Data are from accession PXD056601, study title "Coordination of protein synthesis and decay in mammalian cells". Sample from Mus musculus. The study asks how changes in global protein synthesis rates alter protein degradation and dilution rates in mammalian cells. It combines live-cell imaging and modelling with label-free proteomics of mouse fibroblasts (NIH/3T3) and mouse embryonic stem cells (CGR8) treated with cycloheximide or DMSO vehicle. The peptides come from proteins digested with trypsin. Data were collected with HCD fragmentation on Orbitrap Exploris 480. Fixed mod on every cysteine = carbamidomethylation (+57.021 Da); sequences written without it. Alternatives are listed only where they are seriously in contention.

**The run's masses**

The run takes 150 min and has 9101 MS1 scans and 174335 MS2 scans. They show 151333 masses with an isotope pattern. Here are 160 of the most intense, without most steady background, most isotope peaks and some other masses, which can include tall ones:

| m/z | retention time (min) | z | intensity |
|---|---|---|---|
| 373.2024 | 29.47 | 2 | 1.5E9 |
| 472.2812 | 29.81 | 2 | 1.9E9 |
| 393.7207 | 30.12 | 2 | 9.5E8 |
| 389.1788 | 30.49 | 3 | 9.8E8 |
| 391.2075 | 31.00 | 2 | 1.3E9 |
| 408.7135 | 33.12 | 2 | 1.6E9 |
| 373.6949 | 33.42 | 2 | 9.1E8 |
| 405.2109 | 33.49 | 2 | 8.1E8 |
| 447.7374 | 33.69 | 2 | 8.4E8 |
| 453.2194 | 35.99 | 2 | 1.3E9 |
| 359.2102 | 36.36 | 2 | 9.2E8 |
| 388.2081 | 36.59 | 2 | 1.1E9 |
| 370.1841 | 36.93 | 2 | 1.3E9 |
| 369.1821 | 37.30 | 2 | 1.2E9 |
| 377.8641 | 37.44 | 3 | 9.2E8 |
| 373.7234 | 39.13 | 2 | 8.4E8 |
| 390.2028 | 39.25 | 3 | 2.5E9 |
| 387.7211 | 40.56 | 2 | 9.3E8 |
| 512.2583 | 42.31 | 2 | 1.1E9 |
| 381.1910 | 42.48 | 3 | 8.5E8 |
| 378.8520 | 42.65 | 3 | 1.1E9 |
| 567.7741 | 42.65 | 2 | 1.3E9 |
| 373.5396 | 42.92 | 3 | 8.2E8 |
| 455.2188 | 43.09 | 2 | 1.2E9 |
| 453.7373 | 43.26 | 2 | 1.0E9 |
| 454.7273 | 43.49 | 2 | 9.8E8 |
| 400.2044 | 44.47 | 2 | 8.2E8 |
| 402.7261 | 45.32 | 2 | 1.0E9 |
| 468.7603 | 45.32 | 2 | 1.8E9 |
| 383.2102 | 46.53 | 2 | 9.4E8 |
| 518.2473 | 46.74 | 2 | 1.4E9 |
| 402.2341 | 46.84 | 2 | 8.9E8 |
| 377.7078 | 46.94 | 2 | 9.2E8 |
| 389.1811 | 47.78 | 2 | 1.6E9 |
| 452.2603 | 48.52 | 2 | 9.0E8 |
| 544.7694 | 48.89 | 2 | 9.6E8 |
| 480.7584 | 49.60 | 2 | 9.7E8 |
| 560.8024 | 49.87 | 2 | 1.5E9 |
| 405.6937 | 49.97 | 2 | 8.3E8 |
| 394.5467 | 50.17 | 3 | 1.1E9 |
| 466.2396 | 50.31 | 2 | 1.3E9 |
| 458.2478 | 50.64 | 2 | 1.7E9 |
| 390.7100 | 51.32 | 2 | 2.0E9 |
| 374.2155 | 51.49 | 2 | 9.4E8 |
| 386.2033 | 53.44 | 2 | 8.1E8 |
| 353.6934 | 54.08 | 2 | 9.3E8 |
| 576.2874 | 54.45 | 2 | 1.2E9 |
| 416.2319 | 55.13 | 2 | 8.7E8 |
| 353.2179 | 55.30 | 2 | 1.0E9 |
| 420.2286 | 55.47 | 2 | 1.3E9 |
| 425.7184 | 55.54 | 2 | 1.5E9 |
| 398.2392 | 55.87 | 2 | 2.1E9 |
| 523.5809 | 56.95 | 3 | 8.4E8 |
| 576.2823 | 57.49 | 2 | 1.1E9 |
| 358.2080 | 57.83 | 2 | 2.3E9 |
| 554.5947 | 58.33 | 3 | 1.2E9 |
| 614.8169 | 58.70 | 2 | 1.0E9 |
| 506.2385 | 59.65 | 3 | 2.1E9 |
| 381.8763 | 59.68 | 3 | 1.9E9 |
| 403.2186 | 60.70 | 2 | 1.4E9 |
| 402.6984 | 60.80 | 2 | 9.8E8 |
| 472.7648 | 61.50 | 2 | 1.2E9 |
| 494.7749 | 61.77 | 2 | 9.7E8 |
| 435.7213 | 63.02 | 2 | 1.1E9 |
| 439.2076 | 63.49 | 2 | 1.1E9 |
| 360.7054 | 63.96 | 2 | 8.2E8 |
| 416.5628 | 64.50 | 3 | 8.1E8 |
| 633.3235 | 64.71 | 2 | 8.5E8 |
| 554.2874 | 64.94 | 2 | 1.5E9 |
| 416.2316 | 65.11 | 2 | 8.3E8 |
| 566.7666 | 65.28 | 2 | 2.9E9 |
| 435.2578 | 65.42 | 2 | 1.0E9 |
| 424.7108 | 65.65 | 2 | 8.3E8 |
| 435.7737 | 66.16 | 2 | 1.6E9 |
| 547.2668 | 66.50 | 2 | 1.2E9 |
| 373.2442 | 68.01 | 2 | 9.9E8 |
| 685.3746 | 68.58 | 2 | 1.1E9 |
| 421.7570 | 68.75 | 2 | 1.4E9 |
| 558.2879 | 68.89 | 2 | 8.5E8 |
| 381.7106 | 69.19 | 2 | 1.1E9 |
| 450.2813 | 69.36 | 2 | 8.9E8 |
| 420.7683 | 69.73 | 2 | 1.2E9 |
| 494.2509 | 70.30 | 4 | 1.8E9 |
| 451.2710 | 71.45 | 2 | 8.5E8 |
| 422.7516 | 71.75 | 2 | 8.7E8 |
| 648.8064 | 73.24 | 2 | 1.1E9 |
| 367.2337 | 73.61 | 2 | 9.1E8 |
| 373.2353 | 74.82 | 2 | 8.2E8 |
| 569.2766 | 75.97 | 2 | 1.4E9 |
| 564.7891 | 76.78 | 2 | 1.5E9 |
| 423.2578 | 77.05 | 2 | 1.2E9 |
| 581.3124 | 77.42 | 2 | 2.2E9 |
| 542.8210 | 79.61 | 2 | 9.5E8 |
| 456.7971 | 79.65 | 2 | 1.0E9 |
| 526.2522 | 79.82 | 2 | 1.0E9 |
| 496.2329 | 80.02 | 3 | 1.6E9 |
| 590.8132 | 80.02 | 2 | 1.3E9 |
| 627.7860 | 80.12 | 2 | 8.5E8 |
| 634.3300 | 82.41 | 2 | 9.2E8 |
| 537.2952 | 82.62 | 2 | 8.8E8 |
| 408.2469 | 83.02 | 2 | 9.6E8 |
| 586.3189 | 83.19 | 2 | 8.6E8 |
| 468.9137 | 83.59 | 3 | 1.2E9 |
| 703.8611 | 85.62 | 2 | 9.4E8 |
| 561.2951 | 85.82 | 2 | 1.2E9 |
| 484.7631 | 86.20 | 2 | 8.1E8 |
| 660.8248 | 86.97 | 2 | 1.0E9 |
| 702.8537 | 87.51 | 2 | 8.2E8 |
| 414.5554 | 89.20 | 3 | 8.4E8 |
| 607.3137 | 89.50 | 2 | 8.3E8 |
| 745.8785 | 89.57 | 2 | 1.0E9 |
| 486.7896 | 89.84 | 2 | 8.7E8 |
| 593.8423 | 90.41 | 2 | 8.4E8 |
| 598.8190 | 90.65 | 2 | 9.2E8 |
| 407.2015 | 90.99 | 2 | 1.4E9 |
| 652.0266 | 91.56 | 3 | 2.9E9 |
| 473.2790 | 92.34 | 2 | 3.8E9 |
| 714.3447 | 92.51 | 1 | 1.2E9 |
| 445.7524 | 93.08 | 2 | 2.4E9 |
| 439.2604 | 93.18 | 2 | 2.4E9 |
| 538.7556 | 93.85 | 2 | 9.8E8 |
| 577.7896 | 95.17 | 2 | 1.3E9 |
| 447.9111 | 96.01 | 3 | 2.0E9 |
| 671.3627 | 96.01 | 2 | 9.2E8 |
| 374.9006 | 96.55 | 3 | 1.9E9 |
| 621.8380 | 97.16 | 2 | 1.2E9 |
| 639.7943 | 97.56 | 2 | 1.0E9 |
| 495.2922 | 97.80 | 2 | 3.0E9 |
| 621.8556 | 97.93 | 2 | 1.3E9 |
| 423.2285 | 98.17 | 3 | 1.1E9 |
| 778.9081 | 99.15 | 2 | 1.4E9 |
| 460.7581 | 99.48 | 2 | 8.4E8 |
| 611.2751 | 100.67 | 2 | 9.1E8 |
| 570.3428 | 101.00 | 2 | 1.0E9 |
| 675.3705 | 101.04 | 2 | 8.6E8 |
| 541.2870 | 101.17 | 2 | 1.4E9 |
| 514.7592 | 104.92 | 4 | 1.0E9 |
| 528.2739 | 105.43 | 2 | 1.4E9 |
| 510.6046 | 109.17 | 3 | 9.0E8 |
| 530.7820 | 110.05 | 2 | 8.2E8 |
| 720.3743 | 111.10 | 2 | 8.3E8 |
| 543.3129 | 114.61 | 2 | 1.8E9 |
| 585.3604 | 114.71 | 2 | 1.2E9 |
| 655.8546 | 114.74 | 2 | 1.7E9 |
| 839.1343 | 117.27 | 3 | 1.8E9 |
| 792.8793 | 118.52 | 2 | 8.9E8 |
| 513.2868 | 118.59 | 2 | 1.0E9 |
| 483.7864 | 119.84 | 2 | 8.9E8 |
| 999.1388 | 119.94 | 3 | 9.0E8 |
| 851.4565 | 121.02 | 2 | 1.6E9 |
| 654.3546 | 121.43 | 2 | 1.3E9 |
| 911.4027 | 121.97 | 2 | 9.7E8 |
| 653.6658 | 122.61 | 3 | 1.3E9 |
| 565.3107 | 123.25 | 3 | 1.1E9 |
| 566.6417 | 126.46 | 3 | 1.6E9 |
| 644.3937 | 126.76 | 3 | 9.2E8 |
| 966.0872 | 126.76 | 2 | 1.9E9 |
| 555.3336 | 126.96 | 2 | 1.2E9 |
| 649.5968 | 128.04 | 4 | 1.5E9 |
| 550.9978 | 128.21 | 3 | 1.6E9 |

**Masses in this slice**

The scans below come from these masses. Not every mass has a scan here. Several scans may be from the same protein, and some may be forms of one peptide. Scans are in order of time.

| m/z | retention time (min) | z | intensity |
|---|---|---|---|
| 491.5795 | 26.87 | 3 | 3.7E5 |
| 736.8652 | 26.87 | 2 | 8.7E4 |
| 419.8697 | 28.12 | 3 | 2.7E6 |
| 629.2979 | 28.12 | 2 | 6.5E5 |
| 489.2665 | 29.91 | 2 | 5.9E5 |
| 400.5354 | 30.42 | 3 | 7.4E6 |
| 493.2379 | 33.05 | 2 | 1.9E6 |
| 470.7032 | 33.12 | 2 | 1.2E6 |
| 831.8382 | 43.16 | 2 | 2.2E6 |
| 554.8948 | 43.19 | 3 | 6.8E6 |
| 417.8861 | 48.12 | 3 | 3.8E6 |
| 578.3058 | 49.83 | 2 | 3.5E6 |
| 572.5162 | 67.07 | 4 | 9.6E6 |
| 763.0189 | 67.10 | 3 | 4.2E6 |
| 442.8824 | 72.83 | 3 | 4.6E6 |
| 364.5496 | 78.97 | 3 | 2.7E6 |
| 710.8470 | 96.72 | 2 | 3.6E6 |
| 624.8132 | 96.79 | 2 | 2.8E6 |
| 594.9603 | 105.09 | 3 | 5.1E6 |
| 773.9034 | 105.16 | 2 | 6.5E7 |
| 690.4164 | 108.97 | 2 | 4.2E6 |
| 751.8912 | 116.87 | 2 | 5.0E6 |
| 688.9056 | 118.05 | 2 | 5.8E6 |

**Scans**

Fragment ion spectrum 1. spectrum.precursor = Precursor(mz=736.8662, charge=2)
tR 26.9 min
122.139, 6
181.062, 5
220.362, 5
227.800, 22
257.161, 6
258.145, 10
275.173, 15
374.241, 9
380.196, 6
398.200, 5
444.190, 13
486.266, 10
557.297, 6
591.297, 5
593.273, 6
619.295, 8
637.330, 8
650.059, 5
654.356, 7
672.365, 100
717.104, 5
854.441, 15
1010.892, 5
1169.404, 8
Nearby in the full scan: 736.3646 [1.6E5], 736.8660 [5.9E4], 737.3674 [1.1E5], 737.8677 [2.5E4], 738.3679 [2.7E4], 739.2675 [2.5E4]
Candidates, best first:
- SKEHHPAEAPGGQK	good, 90%
Protein: Calmodulin-regulated spectrin-associated protein 2 (Camsap2, Q8C1B1)
Identified fragments: y2 275.173 | y5 486.266 | y6 557.297 | y9 854.441 | b5 619.295 | y2-H2O 257.161 | y2-NH3 258.145 | a5 591.297

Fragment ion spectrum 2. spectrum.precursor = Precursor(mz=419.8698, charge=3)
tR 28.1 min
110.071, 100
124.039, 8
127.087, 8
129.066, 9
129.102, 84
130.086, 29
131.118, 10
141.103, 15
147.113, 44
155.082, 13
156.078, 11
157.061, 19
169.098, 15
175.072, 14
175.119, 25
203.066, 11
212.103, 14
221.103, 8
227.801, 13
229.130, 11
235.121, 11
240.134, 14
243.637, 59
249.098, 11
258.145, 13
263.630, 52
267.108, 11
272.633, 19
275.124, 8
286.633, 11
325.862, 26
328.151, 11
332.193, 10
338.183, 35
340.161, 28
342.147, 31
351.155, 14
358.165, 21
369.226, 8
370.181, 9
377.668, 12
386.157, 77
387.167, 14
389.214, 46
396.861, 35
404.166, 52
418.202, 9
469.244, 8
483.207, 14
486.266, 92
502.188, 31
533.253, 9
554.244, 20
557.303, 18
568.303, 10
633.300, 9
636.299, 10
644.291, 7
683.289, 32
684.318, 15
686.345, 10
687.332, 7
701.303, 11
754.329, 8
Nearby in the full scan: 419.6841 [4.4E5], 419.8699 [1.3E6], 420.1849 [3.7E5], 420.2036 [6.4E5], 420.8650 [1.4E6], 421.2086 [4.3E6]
Relative to scan 1, the neutral mass is about 215.13 Da lighter. Shared peaks include that scan's y5 and y6. Moved by the same mass: that scan's b5 to 404.166 (b3 here).
Candidates, best first:
- EHHPAEAPGGQK	firm, 99%
Protein: Calmodulin-regulated spectrin-associated protein 2 (Camsap2, Q8C1B1)
Identified fragments: y1 147.113 | y3 332.193 | y4 389.214 | y5 486.266 | y5²⁺ 243.637 | y6 557.303 | y7 686.345 | b2 267.108 | b3 404.166 | b5²⁺ 286.633 | b6 701.303 | b6²⁺ 351.155 | y1-H2O 129.102 | y1-NH3 130.086 | y2-NH3 258.145 | y5-NH3 469.244 | y5-NH3²⁺ 235.121 | b2-H2O 249.098 | b3-H2O 386.157 | b4-H2O 483.207 | b5-H2O 554.244 | b6-H2O 683.289 | b6-H2O²⁺ 342.147 | b7-H2O 754.329 | b7-H2O²⁺ 377.668 | int. PG-CO 127.087 | int. PA-CO 141.103 | int. PG 155.082 | int. PA 169.098 | int. PGG 212.103 | int. HH 275.124 | int. PGGQ 340.161 | Imm-H 110.071

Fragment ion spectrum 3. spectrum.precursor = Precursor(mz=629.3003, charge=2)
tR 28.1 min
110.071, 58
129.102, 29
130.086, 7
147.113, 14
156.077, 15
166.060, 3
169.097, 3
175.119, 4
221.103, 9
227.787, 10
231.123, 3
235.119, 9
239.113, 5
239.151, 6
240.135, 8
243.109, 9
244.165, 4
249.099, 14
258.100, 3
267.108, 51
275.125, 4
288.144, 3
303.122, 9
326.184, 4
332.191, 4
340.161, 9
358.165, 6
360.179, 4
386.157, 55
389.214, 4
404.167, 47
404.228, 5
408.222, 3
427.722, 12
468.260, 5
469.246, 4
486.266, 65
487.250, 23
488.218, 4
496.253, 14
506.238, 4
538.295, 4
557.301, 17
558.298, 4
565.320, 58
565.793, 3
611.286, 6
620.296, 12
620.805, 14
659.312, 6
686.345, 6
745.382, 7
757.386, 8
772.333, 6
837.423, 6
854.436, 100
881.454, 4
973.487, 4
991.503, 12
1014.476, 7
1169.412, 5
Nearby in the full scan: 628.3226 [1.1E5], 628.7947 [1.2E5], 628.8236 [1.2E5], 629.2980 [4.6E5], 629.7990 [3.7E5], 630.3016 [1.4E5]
Same neutral mass as scan 2, in a different charge state and at about the same time. Shared peaks include scan 2's b2, b3, y1, y3, y4, y5, y6 and y7.
Candidates, best first:
- EHHPAEAPGGQK	firm, 99%
Protein: Calmodulin-regulated spectrin-associated protein 2 (Camsap2, Q8C1B1)
Identified fragments: y1 147.113 | y3 332.191 | y4 389.214 | y5 486.266 | y6 557.301 | y7 686.345 | y8 757.386 | y9 854.436 | y9²⁺ 427.722 | y10 991.503 | y10²⁺ 496.253 | b2 267.108 | b3 404.167 | b7 772.333 | y1-H2O 129.102 | y1-NH3 130.086 | y5-NH3 469.246 | y10-H2O 973.487 | y10-H2O²⁺ 487.250 | b2-H2O 249.099 | b3-H2O 386.157 | a2 239.113 | prec-H2O²⁺ 620.296 | int. PA 169.097 | int. HP 235.119 | int. GGQ 243.109 | int. HH 275.125 | int. PGGQ 340.161 | Imm-H 110.071

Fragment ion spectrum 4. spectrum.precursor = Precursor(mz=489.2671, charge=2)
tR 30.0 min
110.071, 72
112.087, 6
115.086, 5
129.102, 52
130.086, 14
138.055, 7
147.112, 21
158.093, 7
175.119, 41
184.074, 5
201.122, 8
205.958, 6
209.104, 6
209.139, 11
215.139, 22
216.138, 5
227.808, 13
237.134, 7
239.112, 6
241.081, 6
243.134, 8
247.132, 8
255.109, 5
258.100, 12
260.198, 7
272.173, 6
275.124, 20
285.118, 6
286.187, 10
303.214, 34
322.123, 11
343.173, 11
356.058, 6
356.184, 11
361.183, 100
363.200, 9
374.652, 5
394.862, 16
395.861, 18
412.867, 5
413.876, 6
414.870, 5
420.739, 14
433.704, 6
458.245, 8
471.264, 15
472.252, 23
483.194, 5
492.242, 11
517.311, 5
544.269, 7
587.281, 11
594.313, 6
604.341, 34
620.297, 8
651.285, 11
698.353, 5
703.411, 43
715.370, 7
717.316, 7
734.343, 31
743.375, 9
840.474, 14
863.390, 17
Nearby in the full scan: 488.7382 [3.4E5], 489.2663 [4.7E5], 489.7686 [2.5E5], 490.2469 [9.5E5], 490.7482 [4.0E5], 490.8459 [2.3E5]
Candidates, best first:
- HHVSAVTAR	firm, 98%
Protein: Protein zwilch homolog (Zwilch, Q8R060)
Identified fragments: y1 175.119 | y5 517.311 | y6 604.341 | y7 703.411 | y8 840.474 | y8²⁺ 420.739 | b2 275.124 | y1-NH3 158.093 | b3-H2O 356.184 | a2 247.132 | Imm-H 110.071 | Imm-R-NH3 112.087

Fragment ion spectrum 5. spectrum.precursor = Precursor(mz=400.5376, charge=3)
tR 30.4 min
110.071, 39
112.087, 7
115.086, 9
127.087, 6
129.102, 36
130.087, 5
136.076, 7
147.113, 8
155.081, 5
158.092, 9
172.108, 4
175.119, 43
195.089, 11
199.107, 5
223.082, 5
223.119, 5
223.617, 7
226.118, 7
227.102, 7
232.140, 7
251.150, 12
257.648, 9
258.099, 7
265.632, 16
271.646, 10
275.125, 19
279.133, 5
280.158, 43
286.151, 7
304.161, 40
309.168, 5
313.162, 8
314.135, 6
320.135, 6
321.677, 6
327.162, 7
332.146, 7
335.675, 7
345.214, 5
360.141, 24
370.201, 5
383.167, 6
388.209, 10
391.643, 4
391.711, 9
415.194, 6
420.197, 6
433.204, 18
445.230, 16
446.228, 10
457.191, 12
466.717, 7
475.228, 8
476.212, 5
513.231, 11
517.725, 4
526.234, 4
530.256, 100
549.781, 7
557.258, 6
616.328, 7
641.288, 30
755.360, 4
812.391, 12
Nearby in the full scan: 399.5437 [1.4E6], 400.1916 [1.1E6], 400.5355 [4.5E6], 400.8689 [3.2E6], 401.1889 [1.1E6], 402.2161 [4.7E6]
Candidates, best first:
- LHHGPQPEER	firm, 99%
Protein: Mitochondrial assembly of ribosomal large subunit protein 1 (Malsu1, Q9CWV0)
Identified fragments: y1 175.119 | y2 304.161 | y3 433.204 | y4 530.256 | y4²⁺ 265.632 | y7 812.391 | y8²⁺ 475.228 | b2 251.150 | b3 388.209 | b4 445.230 | b4²⁺ 223.119 | b5²⁺ 271.646 | b6²⁺ 335.675 | y1-NH3 158.092 | y2-H2O 286.151 | y3-H2O 415.194 | y4-NH3 513.231 | y5-NH3 641.288 | y8-NH3²⁺ 466.717 | b3-H2O 370.201 | b6-NH3²⁺ 327.162 | int. GP-CO 127.087 | int. GP 155.081 | int. HG 195.089 | int. PE-CO 199.107 | int. PQ 226.118 | int. PE 227.102 | int. HH 275.125 | int. HHG 332.146 | int. HGPQ 420.197 | Imm-H 110.071 | Imm-R-NH3 112.087

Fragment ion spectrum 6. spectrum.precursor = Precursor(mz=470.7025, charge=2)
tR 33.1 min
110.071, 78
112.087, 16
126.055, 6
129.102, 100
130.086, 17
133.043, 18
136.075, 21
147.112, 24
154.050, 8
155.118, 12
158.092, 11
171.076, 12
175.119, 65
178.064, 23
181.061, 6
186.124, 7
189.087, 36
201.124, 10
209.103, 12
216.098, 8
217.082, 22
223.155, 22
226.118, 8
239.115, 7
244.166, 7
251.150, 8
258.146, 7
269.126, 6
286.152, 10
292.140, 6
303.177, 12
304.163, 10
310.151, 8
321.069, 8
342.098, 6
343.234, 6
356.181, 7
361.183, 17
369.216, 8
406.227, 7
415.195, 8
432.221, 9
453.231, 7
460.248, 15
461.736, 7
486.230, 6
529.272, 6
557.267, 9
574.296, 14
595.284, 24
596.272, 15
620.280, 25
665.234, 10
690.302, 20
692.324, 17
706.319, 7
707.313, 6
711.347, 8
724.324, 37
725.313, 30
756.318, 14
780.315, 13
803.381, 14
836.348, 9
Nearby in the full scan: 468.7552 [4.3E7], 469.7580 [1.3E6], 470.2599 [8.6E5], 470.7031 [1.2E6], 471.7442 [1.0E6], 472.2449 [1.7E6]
Candidates, best first:
- SAGEYEER	fair, 65%
Protein: Smoothelin (Smtn, Q921U8), if the peptide is right
Identified fragments: y1 175.119 | y2 304.163 | y4 596.272 | y5 725.313 | b3 216.098 | y1-NH3 158.092 | y2-H2O 286.152 | y3-H2O 415.195 | y5-H2O 707.313 | y7-NH3 836.348 | Imm-R-NH3 112.087 | Imm-Y 136.075

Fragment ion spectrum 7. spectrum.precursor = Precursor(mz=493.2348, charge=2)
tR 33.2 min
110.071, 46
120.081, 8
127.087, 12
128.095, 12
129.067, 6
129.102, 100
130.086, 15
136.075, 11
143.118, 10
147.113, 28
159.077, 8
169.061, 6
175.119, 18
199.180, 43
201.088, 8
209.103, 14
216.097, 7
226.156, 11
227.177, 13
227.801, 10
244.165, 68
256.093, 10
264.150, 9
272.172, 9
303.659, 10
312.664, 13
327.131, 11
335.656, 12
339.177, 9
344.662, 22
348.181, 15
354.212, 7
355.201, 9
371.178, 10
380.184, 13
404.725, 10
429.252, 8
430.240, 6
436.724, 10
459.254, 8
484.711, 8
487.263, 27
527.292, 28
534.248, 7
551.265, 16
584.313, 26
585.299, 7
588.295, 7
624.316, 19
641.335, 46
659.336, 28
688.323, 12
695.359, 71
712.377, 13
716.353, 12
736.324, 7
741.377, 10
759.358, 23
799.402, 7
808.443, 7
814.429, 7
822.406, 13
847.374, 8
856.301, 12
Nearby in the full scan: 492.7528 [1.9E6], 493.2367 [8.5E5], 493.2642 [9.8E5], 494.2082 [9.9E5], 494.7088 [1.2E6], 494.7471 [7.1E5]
Candidates, best first:
- EGSAGGPGTPR	good, 90%
Protein: Smoothelin (Smtn, Q921U8)
Identified fragments: y1 175.119 | y2 272.172 | y4 430.240 | y5 527.292 | y5²⁺ 264.150 | y6 584.313 | y7 641.335 | y8 712.377 | y9 799.402 | b2-H2O 169.061 | b3-H2O 256.093 | b4-H2O 327.131 | a2 159.077 | int. GSA 216.097

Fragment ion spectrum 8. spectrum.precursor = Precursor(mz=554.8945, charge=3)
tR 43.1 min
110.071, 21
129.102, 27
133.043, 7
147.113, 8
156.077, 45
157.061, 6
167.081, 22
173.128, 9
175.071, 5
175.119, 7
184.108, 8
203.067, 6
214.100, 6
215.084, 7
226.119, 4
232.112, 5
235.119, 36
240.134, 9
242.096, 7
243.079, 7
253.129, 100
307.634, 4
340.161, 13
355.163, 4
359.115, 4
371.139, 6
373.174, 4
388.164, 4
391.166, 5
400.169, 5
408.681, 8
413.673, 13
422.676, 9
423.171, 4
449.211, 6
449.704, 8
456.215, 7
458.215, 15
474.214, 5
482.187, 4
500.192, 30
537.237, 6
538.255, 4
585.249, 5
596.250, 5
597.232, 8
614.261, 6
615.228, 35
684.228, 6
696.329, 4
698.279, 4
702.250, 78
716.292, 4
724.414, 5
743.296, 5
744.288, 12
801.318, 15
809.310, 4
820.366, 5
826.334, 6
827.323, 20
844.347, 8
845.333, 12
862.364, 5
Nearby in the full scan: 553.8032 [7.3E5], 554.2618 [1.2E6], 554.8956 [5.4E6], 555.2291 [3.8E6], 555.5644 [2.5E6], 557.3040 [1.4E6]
Candidates, best first:
- QMEKDETVSDCSPH	firm, 99%
Protein: Isoform 2 of F-actin-capping protein subunit beta (Capzb, P47757-2) (or a close relative)
Identified fragments: y1 156.077 | y2 253.129 | y3 340.161 | y4 500.192 | y6 702.250 | y7 801.318 | b7 862.364 | y2-H2O 235.119 | b2-H2O 242.096 | b2-NH3 243.079 | b3-H2O 371.139 | b5-H2O 614.261 | b5-H2O²⁺ 307.634 | b6-H2O 743.296 | b6-NH3 744.288 | b7-H2O 844.347 | b7-NH3 845.333 | b7-H2O²⁺ 422.676 | b7-NH3²⁺ 423.171 | a2 232.112 | int. SD-CO 175.071 | int. SD 203.067 | int. EKD-H2O 355.163 | int. EKD 373.174 | Imm-H 110.071 | Imm-C(cam) 133.043

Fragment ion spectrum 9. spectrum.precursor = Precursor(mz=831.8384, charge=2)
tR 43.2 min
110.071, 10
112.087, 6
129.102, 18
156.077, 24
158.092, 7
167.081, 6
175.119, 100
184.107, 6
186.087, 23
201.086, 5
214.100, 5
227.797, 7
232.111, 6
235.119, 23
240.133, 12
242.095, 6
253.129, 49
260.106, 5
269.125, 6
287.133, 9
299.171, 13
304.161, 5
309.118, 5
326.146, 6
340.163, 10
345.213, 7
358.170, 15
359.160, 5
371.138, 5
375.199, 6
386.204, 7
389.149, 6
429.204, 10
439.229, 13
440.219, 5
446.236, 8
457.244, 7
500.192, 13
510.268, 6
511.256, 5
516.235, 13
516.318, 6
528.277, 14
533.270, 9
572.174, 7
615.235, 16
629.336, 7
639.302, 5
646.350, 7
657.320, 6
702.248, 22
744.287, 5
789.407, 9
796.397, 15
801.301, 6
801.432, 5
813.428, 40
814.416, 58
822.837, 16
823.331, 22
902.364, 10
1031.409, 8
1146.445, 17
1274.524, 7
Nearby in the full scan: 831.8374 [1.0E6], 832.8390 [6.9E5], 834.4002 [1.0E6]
Same neutral mass as scan 8, in a different charge state and at about the same time. Shared peaks include that scan's y1, y2, y3, y4 and y6.
Candidates, best first:
- QMEKDETVSDCSPH	firm, 99%
Protein: Isoform 2 of F-actin-capping protein subunit beta (Capzb, P47757-2) (or a close relative)
Identified fragments: y1 156.077 | y2 253.129 | y3 340.163 | y4 500.192 | y6 702.248 | y8 902.364 | y9 1031.409 | y10 1146.445 | y11 1274.524 | b2 260.106 | b3 389.149 | y2-H2O 235.119 | b2-H2O 242.095 | b3-H2O 371.138 | b6-NH3 744.287 | a2 232.111 | prec-H2O²⁺ 822.837 | prec-NH3²⁺ 823.331 | Imm-H 110.071

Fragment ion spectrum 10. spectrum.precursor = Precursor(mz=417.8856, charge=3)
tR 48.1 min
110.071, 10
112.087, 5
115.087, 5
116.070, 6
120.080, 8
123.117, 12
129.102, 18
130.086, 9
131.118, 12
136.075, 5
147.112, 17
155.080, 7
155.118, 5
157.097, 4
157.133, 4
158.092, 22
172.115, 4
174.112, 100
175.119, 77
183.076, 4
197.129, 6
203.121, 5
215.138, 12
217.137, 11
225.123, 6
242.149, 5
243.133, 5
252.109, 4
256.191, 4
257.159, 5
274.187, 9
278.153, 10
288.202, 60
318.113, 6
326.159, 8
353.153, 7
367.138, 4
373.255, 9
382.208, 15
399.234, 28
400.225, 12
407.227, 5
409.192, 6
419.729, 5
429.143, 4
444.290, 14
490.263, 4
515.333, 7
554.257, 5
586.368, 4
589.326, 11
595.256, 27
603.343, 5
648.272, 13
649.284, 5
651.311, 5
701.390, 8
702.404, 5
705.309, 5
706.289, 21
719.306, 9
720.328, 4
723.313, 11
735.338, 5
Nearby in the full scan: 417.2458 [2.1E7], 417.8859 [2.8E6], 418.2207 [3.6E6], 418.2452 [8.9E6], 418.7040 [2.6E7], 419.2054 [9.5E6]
Candidates, best first:
- EAVNHDAAAVVR	firm, 99%
Protein: Protein zwilch homolog (Zwilch, Q8R060)
Identified fragments: y1 175.119 | y2 274.187 | y3 373.255 | y4 444.290 | y5 515.333 | y6 586.368 | y7 701.390 | y8²⁺ 419.729 | y1-NH3 158.092 | y2-NH3 257.159 | b2-H2O 183.076 | b6-H2O 648.272 | b7-H2O 719.306 | int. AAV 242.149 | int. NHD 367.138 | Imm-H 110.071 | Imm-R-NH3 112.087

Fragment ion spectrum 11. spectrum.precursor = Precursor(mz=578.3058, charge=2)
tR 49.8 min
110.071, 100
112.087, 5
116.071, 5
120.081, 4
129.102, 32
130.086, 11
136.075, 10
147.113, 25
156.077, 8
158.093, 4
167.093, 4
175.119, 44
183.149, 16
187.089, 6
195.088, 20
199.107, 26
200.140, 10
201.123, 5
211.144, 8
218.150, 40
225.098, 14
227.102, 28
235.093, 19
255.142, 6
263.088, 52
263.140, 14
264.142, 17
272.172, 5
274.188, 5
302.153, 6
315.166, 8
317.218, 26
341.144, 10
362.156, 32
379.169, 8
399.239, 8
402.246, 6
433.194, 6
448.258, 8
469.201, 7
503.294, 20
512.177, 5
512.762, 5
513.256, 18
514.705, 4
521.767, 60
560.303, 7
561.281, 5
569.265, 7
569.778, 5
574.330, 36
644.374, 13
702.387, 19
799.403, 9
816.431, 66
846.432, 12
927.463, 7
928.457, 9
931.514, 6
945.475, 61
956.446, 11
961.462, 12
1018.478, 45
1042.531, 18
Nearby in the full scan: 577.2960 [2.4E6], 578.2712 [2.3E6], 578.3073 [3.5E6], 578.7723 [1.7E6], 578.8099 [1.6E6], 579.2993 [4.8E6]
Candidates, best first:
- LPENQATQVR	good, 90%
Protein: Integrator complex subunit 4 (Ints4, Q8CIM8)
Identified fragments: y1 175.119 | y2 274.188 | y3 402.246 | y4 503.294 | y5 574.330 | y6 702.387 | y7 816.431 | y8 945.475 | y9 1042.531 | y9²⁺ 521.767 | b2 211.144 | y1-NH3 158.093 | y7-NH3 799.403 | y8-H2O 927.463 | y9-H2O²⁺ 512.762 | y9-NH3²⁺ 513.256 | a2 183.149 | int. PEN 341.144 | int. PENQ 469.201 | Imm-R-NH3 112.087

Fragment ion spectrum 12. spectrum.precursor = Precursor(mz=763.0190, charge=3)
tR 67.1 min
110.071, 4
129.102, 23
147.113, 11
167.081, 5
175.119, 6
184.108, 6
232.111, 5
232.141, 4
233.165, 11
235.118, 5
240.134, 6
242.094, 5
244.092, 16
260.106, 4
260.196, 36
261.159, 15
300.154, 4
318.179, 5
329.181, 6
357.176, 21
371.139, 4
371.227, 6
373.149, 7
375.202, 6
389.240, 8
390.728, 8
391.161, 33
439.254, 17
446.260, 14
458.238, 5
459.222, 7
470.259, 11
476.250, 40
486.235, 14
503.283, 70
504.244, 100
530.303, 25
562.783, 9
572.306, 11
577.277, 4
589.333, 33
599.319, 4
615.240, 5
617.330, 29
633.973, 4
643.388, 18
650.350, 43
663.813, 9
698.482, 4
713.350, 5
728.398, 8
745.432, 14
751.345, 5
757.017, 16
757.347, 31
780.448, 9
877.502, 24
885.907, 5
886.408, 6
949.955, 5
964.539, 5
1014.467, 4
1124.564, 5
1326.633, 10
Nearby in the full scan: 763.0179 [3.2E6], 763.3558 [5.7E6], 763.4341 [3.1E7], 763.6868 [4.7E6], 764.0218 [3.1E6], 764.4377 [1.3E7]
Relative to scan 9, the neutral mass is about 624.37 Da heavier. Shared peaks include that scan's b2. Moved by the same mass: scan 9's y1 to 780.448 (y7 here), y2 to 877.502 (y8 here), y3 to 964.539 (y9 here), y4 to 1124.564 (y10 here), y6 to 1326.633 (y12 here).
Candidates, best first:
- QMEKDETVSDCSPHIANIGR	firm, 99%
Protein: Isoform 2 of F-actin-capping protein subunit beta (Capzb, P47757-2) (or a close relative)
Identified fragments: y1 175.119 | y2 232.141 | y5 530.303 | y6 643.388 | y7 780.448 | y7²⁺ 390.728 | y8 877.502 | y8²⁺ 439.254 | y9 964.539 | y10 1124.564 | y10²⁺ 562.783 | y12 1326.633 | y12²⁺ 663.813 | y13²⁺ 713.350 | y16²⁺ 885.907 | y17²⁺ 949.955 | y18²⁺ 1014.467 | b2 260.106 | b2-H2O 242.094 | b3-H2O 371.139 | b5-NH3 615.240 | a2 232.111 | prec-H2O³⁺ 757.017 | prec-NH3³⁺ 757.347 | Imm-H 110.071 | y16²⁺+i 886.408

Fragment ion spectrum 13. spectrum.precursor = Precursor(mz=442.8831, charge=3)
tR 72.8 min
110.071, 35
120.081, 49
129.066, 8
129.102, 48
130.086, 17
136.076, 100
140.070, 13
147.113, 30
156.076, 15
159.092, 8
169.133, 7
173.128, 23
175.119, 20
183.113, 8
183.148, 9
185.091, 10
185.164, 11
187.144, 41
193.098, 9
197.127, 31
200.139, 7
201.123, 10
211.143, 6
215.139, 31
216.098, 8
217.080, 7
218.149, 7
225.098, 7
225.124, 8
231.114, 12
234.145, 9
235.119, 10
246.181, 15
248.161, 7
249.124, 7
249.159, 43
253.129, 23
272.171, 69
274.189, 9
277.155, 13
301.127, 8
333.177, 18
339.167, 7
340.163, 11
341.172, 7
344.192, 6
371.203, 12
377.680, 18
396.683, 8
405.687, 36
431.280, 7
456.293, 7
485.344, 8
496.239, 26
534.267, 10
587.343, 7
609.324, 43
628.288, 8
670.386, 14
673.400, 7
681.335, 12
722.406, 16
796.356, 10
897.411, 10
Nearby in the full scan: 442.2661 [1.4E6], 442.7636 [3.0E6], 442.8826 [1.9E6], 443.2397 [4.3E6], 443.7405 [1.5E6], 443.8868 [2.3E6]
Candidates, best first:
- QTSLTDFYHSK	firm, 99%
Protein: Cyclin-dependent kinase inhibitor 1 (Cdkn1a, P39689)
Identified fragments: y1 147.113 | y2 234.145 | y3 371.203 | y4 534.267 | y5 681.335 | y5²⁺ 341.172 | y6 796.356 | y7 897.411 | y1-H2O 129.102 | y1-NH3 130.086 | b6-H2O 628.288 | Imm-H 110.071 | Imm-F 120.081 | Imm-Y 136.076
Probably co-isolated: YLLYGEK [z=2] - b2 277.155 | y3 333.177 | y4 496.239 | y5 609.324 | y6 722.406

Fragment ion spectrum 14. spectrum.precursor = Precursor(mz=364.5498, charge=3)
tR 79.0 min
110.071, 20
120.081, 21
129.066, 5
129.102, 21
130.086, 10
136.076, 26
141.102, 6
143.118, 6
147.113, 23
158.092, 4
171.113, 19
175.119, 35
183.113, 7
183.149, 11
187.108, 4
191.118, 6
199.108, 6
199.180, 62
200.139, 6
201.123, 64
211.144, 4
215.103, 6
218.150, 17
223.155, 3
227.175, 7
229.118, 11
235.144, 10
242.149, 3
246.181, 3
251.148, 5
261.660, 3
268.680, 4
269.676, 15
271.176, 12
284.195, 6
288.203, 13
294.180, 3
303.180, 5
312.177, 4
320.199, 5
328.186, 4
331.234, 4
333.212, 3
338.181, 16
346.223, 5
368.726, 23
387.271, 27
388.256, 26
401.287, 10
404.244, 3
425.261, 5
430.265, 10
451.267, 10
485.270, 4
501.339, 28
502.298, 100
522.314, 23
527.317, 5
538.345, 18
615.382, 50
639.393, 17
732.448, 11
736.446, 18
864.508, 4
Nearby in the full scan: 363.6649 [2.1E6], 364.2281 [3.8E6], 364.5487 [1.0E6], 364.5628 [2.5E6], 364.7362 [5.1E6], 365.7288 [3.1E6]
Candidates, best first:
- YVPPIPIHR	firm, 99%
Protein: General transcription factor 3C polypeptide 1 (Gtf3c1, Q8K284)
Identified fragments: y1 175.119 | y2 312.177 | y3 425.261 | y4 522.314 | y4²⁺ 261.660 | y6 732.448 | y1-NH3 158.092 | a2 235.144 | Imm-H 110.071 | Imm-Y 136.076

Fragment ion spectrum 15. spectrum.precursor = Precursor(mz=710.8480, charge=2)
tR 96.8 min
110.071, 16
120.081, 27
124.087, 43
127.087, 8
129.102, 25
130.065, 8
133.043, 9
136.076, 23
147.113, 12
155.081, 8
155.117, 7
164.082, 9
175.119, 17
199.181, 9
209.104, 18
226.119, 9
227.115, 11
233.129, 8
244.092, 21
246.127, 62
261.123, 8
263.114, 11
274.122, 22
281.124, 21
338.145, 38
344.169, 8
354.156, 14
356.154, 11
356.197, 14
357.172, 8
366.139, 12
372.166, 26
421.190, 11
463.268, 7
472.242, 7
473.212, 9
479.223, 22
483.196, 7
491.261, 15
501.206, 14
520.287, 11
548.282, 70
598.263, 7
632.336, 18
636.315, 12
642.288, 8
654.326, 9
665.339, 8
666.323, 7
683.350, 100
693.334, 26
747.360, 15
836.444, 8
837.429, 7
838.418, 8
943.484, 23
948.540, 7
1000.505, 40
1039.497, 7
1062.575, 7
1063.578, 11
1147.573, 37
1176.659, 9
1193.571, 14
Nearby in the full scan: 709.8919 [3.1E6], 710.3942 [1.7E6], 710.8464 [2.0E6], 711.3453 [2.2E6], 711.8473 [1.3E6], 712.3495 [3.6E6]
Candidates, best first:
- CLFGPVDSEQLR	firm, 99%
Protein: Cyclin-dependent kinase inhibitor 1 (Cdkn1a, P39689)
Identified fragments: y1 175.119 | y5 632.336 | y6 747.360 | y8 943.484 | y8²⁺ 472.242 | y9 1000.505 | y10 1147.573 | b2 274.122 | b3 421.190 | a1 133.043 | a2 246.127 | Imm-F 120.081

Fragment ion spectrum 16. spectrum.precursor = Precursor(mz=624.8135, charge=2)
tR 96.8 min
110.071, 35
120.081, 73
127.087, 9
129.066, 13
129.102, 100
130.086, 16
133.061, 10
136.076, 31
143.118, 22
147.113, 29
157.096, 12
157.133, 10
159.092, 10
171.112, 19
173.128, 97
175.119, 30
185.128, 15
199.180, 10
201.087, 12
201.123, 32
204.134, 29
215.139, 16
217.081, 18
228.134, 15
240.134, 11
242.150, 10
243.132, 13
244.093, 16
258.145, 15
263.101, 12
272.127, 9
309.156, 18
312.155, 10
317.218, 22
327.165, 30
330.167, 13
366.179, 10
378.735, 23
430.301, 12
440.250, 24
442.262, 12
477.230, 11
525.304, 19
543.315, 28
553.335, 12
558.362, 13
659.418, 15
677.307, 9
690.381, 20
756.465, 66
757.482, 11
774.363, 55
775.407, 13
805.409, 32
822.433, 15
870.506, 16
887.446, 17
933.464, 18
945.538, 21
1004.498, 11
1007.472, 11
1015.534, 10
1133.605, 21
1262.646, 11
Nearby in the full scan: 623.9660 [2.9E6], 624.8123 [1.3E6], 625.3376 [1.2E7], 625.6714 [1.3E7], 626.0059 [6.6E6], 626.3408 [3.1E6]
Candidates, best first:
- GVDLEMLTENK	tentative, 50%
Protein: SAM and SH3 domain-containing protein 1 (Sash1, P59808), if the peptide is right
Identified fragments: y1 147.113 | b2 157.096 | b3 272.127 | y1-NH3 130.086 | a2 129.102
Probably co-isolated: KEALTFDQANPTQILGK [z=3] - y2 204.134 | b2 258.145 | y3 317.218 | y4 430.301 | b5 543.315 | y5 558.362 | b6 690.381 | y7 756.465 | b7 805.409 | y8 870.506 | b8 933.464 | b9 1004.498

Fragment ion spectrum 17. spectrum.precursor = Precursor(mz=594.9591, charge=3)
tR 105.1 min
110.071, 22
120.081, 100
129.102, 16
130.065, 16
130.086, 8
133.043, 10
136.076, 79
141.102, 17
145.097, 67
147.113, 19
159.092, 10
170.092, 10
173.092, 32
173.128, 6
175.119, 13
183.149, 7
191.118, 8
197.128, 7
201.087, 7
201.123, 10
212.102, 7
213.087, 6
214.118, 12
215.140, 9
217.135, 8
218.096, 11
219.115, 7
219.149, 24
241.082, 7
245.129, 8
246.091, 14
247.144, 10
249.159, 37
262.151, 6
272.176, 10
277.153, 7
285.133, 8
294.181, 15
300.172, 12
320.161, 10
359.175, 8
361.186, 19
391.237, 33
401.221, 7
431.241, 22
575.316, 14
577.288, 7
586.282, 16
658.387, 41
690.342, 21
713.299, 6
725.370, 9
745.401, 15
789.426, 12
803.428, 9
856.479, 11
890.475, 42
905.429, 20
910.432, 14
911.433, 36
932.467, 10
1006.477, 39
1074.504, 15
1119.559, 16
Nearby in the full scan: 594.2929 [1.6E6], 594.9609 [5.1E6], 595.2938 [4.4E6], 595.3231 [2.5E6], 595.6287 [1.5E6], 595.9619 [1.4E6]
Candidates, best first:
- TAFVNMLTCSQVHFK	firm, 99%
Protein: Protein zwilch homolog (Zwilch, Q8R060)
Identified fragments: y1 147.113 | y2 294.181 | y3 431.241 | y6 745.401 | y7 905.429 | y8 1006.477 | y9 1119.559 | b2 173.092 | b3 320.161 | y1-H2O 129.102 | y1-NH3 130.086 | y2-NH3 277.153 | b4-H2O 401.221 | a2 145.097 | int. NML 359.175 | int. FVN 361.186 | Imm-H 110.071 | Imm-F 120.081 | Imm-C(cam) 133.043

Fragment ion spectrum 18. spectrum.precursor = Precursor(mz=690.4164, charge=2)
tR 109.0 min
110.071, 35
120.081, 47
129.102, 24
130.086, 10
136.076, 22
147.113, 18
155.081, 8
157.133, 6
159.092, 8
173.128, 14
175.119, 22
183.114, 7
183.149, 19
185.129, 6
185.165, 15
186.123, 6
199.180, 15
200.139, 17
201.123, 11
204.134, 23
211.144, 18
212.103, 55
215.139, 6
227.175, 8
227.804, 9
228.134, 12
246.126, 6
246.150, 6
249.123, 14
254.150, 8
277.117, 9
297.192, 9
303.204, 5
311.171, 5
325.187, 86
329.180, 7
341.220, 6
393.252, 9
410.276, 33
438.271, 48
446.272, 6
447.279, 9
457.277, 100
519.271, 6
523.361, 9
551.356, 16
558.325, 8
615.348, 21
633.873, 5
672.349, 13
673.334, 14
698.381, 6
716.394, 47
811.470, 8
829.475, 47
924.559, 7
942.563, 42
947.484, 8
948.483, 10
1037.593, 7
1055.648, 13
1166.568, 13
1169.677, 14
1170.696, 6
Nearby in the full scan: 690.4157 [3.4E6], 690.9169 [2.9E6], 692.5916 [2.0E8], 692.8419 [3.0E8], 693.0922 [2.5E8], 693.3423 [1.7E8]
Candidates, best first:
- LPNILLTGTPGVGK	firm, 99%
Protein: Adenylate kinase isoenzyme 6 (Ak6, Q8VCP8)
Identified fragments: y1 147.113 | y2 204.134 | y3 303.204 | y5 457.277 | y6 558.325 | y7 615.348 | y8 716.394 | y9 829.475 | y10 942.563 | y11 1055.648 | y12 1169.677 | y13²⁺ 633.873 | b2 211.144 | b3 325.187 | b4 438.271 | b5 551.356 | y1-H2O 129.102 | y1-NH3 130.086 | y2-H2O 186.123 | y8-H2O 698.381 | y9-H2O 811.470 | y10-H2O 924.559 | a2 183.149 | a3 297.192 | a4 410.276 | a5 523.361 | int. PG 155.081 | int. IL-CO 199.180 | int. NI-CO 200.139 | int. PN 212.103 | int. LT 215.139 | int. IL 227.175 | int. NI 228.134 | int. PGV 254.150 | int. PGVG 311.171 | int. NIL 341.220

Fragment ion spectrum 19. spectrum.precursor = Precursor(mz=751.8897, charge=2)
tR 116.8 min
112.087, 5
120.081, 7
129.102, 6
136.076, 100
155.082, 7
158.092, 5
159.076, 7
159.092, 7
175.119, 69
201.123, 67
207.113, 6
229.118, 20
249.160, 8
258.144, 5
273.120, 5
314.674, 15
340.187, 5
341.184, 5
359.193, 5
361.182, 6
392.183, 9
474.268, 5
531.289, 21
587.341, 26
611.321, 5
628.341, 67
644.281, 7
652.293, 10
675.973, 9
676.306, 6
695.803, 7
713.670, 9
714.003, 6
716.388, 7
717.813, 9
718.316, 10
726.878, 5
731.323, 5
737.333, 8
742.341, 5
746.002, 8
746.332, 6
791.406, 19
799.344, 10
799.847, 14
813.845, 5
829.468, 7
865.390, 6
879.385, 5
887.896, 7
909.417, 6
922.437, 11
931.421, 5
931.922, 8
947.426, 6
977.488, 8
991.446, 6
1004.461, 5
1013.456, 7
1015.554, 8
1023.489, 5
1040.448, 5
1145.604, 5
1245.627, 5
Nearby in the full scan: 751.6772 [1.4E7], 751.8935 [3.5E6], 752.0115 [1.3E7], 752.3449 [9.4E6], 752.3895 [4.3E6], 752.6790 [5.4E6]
Candidates, best first:
- TGVTEWLEPLETK	good, 90%
Protein: Protein zwilch homolog (Zwilch, Q8R060)
Identified fragments: y5 587.341 | y6 716.388 | y7 829.468 | y8 1015.554 | y10 1245.627 | b2 159.076 | b3 258.144 | b4 359.193 | y1-H2O 129.102 | b4-H2O 341.184 | Imm-W 159.092

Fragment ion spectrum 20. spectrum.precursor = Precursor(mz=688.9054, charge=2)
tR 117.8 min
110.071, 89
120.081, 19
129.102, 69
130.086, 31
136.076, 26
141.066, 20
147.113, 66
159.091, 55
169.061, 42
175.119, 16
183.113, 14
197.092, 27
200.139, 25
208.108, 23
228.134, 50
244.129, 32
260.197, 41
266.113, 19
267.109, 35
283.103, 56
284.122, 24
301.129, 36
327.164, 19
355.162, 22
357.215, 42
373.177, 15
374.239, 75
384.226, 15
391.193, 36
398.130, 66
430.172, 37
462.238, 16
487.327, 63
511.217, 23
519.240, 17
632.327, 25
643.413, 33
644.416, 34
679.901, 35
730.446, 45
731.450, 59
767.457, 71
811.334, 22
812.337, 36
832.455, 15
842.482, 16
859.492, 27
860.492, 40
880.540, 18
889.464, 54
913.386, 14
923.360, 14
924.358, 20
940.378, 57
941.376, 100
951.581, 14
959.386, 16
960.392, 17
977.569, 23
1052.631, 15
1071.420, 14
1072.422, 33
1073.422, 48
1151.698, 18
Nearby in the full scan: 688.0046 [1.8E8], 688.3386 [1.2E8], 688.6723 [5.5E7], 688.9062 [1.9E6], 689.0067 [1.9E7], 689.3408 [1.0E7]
Candidates, best first:
- QPVTALPPLWVR	good, 90%
Protein: Protein zwilch homolog (Zwilch, Q8R060)
Identified fragments: y1 175.119 | y6 767.457 | y7 880.540 | y8 951.581 | y9 1052.631 | y10 1151.698 | b2-H2O 208.108 | prec-H2O²⁺ 679.901 | Imm-W 159.091

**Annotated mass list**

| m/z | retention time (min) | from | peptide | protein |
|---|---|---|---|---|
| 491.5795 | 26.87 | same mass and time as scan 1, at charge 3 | SKEHHPAEAPGGQK | Camsap2 |
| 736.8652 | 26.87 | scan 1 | SKEHHPAEAPGGQK | Camsap2 |
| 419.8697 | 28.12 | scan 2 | EHHPAEAPGGQK | Camsap2 |
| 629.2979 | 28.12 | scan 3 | EHHPAEAPGGQK | Camsap2 |
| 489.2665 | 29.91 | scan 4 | HHVSAVTAR | Zwilch |
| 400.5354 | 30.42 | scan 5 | LHHGPQPEER | Malsu1 |
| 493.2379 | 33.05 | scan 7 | EGSAGGPGTPR | Smtn |
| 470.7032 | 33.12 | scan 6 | SAGEYEER (uncertain) | Smtn, if the peptide is right |
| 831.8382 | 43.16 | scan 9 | QMEKDETVSDCSPH | Capzb (or a close relative) |
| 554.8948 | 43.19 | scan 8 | QMEKDETVSDCSPH | Capzb (or a close relative) |
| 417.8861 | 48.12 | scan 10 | EAVNHDAAAVVR | Zwilch |
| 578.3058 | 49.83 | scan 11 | LPENQATQVR | Ints4 |
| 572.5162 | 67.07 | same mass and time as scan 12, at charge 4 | QMEKDETVSDCSPHIANIGR | Capzb (or a close relative) |
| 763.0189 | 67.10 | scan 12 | QMEKDETVSDCSPHIANIGR | Capzb (or a close relative) |
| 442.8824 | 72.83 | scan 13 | QTSLTDFYHSK | Cdkn1a |
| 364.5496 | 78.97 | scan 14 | YVPPIPIHR | Gtf3c1 |
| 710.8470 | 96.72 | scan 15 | CLFGPVDSEQLR | Cdkn1a |
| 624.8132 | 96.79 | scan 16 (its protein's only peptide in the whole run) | GVDLEMLTENK (only a guess) | Sash1, if the peptide is right (rests on one peptide) |
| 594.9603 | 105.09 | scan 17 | TAFVNMLTCSQVHFK | Zwilch |
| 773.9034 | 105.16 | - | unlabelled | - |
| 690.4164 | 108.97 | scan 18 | LPNILLTGTPGVGK | Ak6 |
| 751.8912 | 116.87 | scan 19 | TGVTEWLEPLETK | Zwilch |
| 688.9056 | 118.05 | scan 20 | QPVTALPPLWVR | Zwilch |

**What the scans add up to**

- Scans 1, 2 and 3: 2 peptides of Calmodulin-regulated spectrin-associated protein 2 (Camsap2, Q8C1B1). These scans cover residues 202-215 of its 1461 residues.
- Scans 4, 10, 17, 19 and 20: 5 peptides of Protein zwilch homolog (Zwilch, Q8R060). These scans cover residues 128-139, 193-201, 281-293, 323-334 and 575-589 of its 589 residues.
- Scans 8, 9 and 12: 2 peptides of Isoform 2 of F-actin-capping protein subunit beta (Capzb, P47757-2). These scans cover residues 196-215 of its 272 residues. Each could also come from a close relative.
- Scans 13 and 15: 2 peptides of Cyclin-dependent kinase inhibitor 1 (Cdkn1a, P39689). These scans cover residues 19-30 and 139-149 of its 159 residues.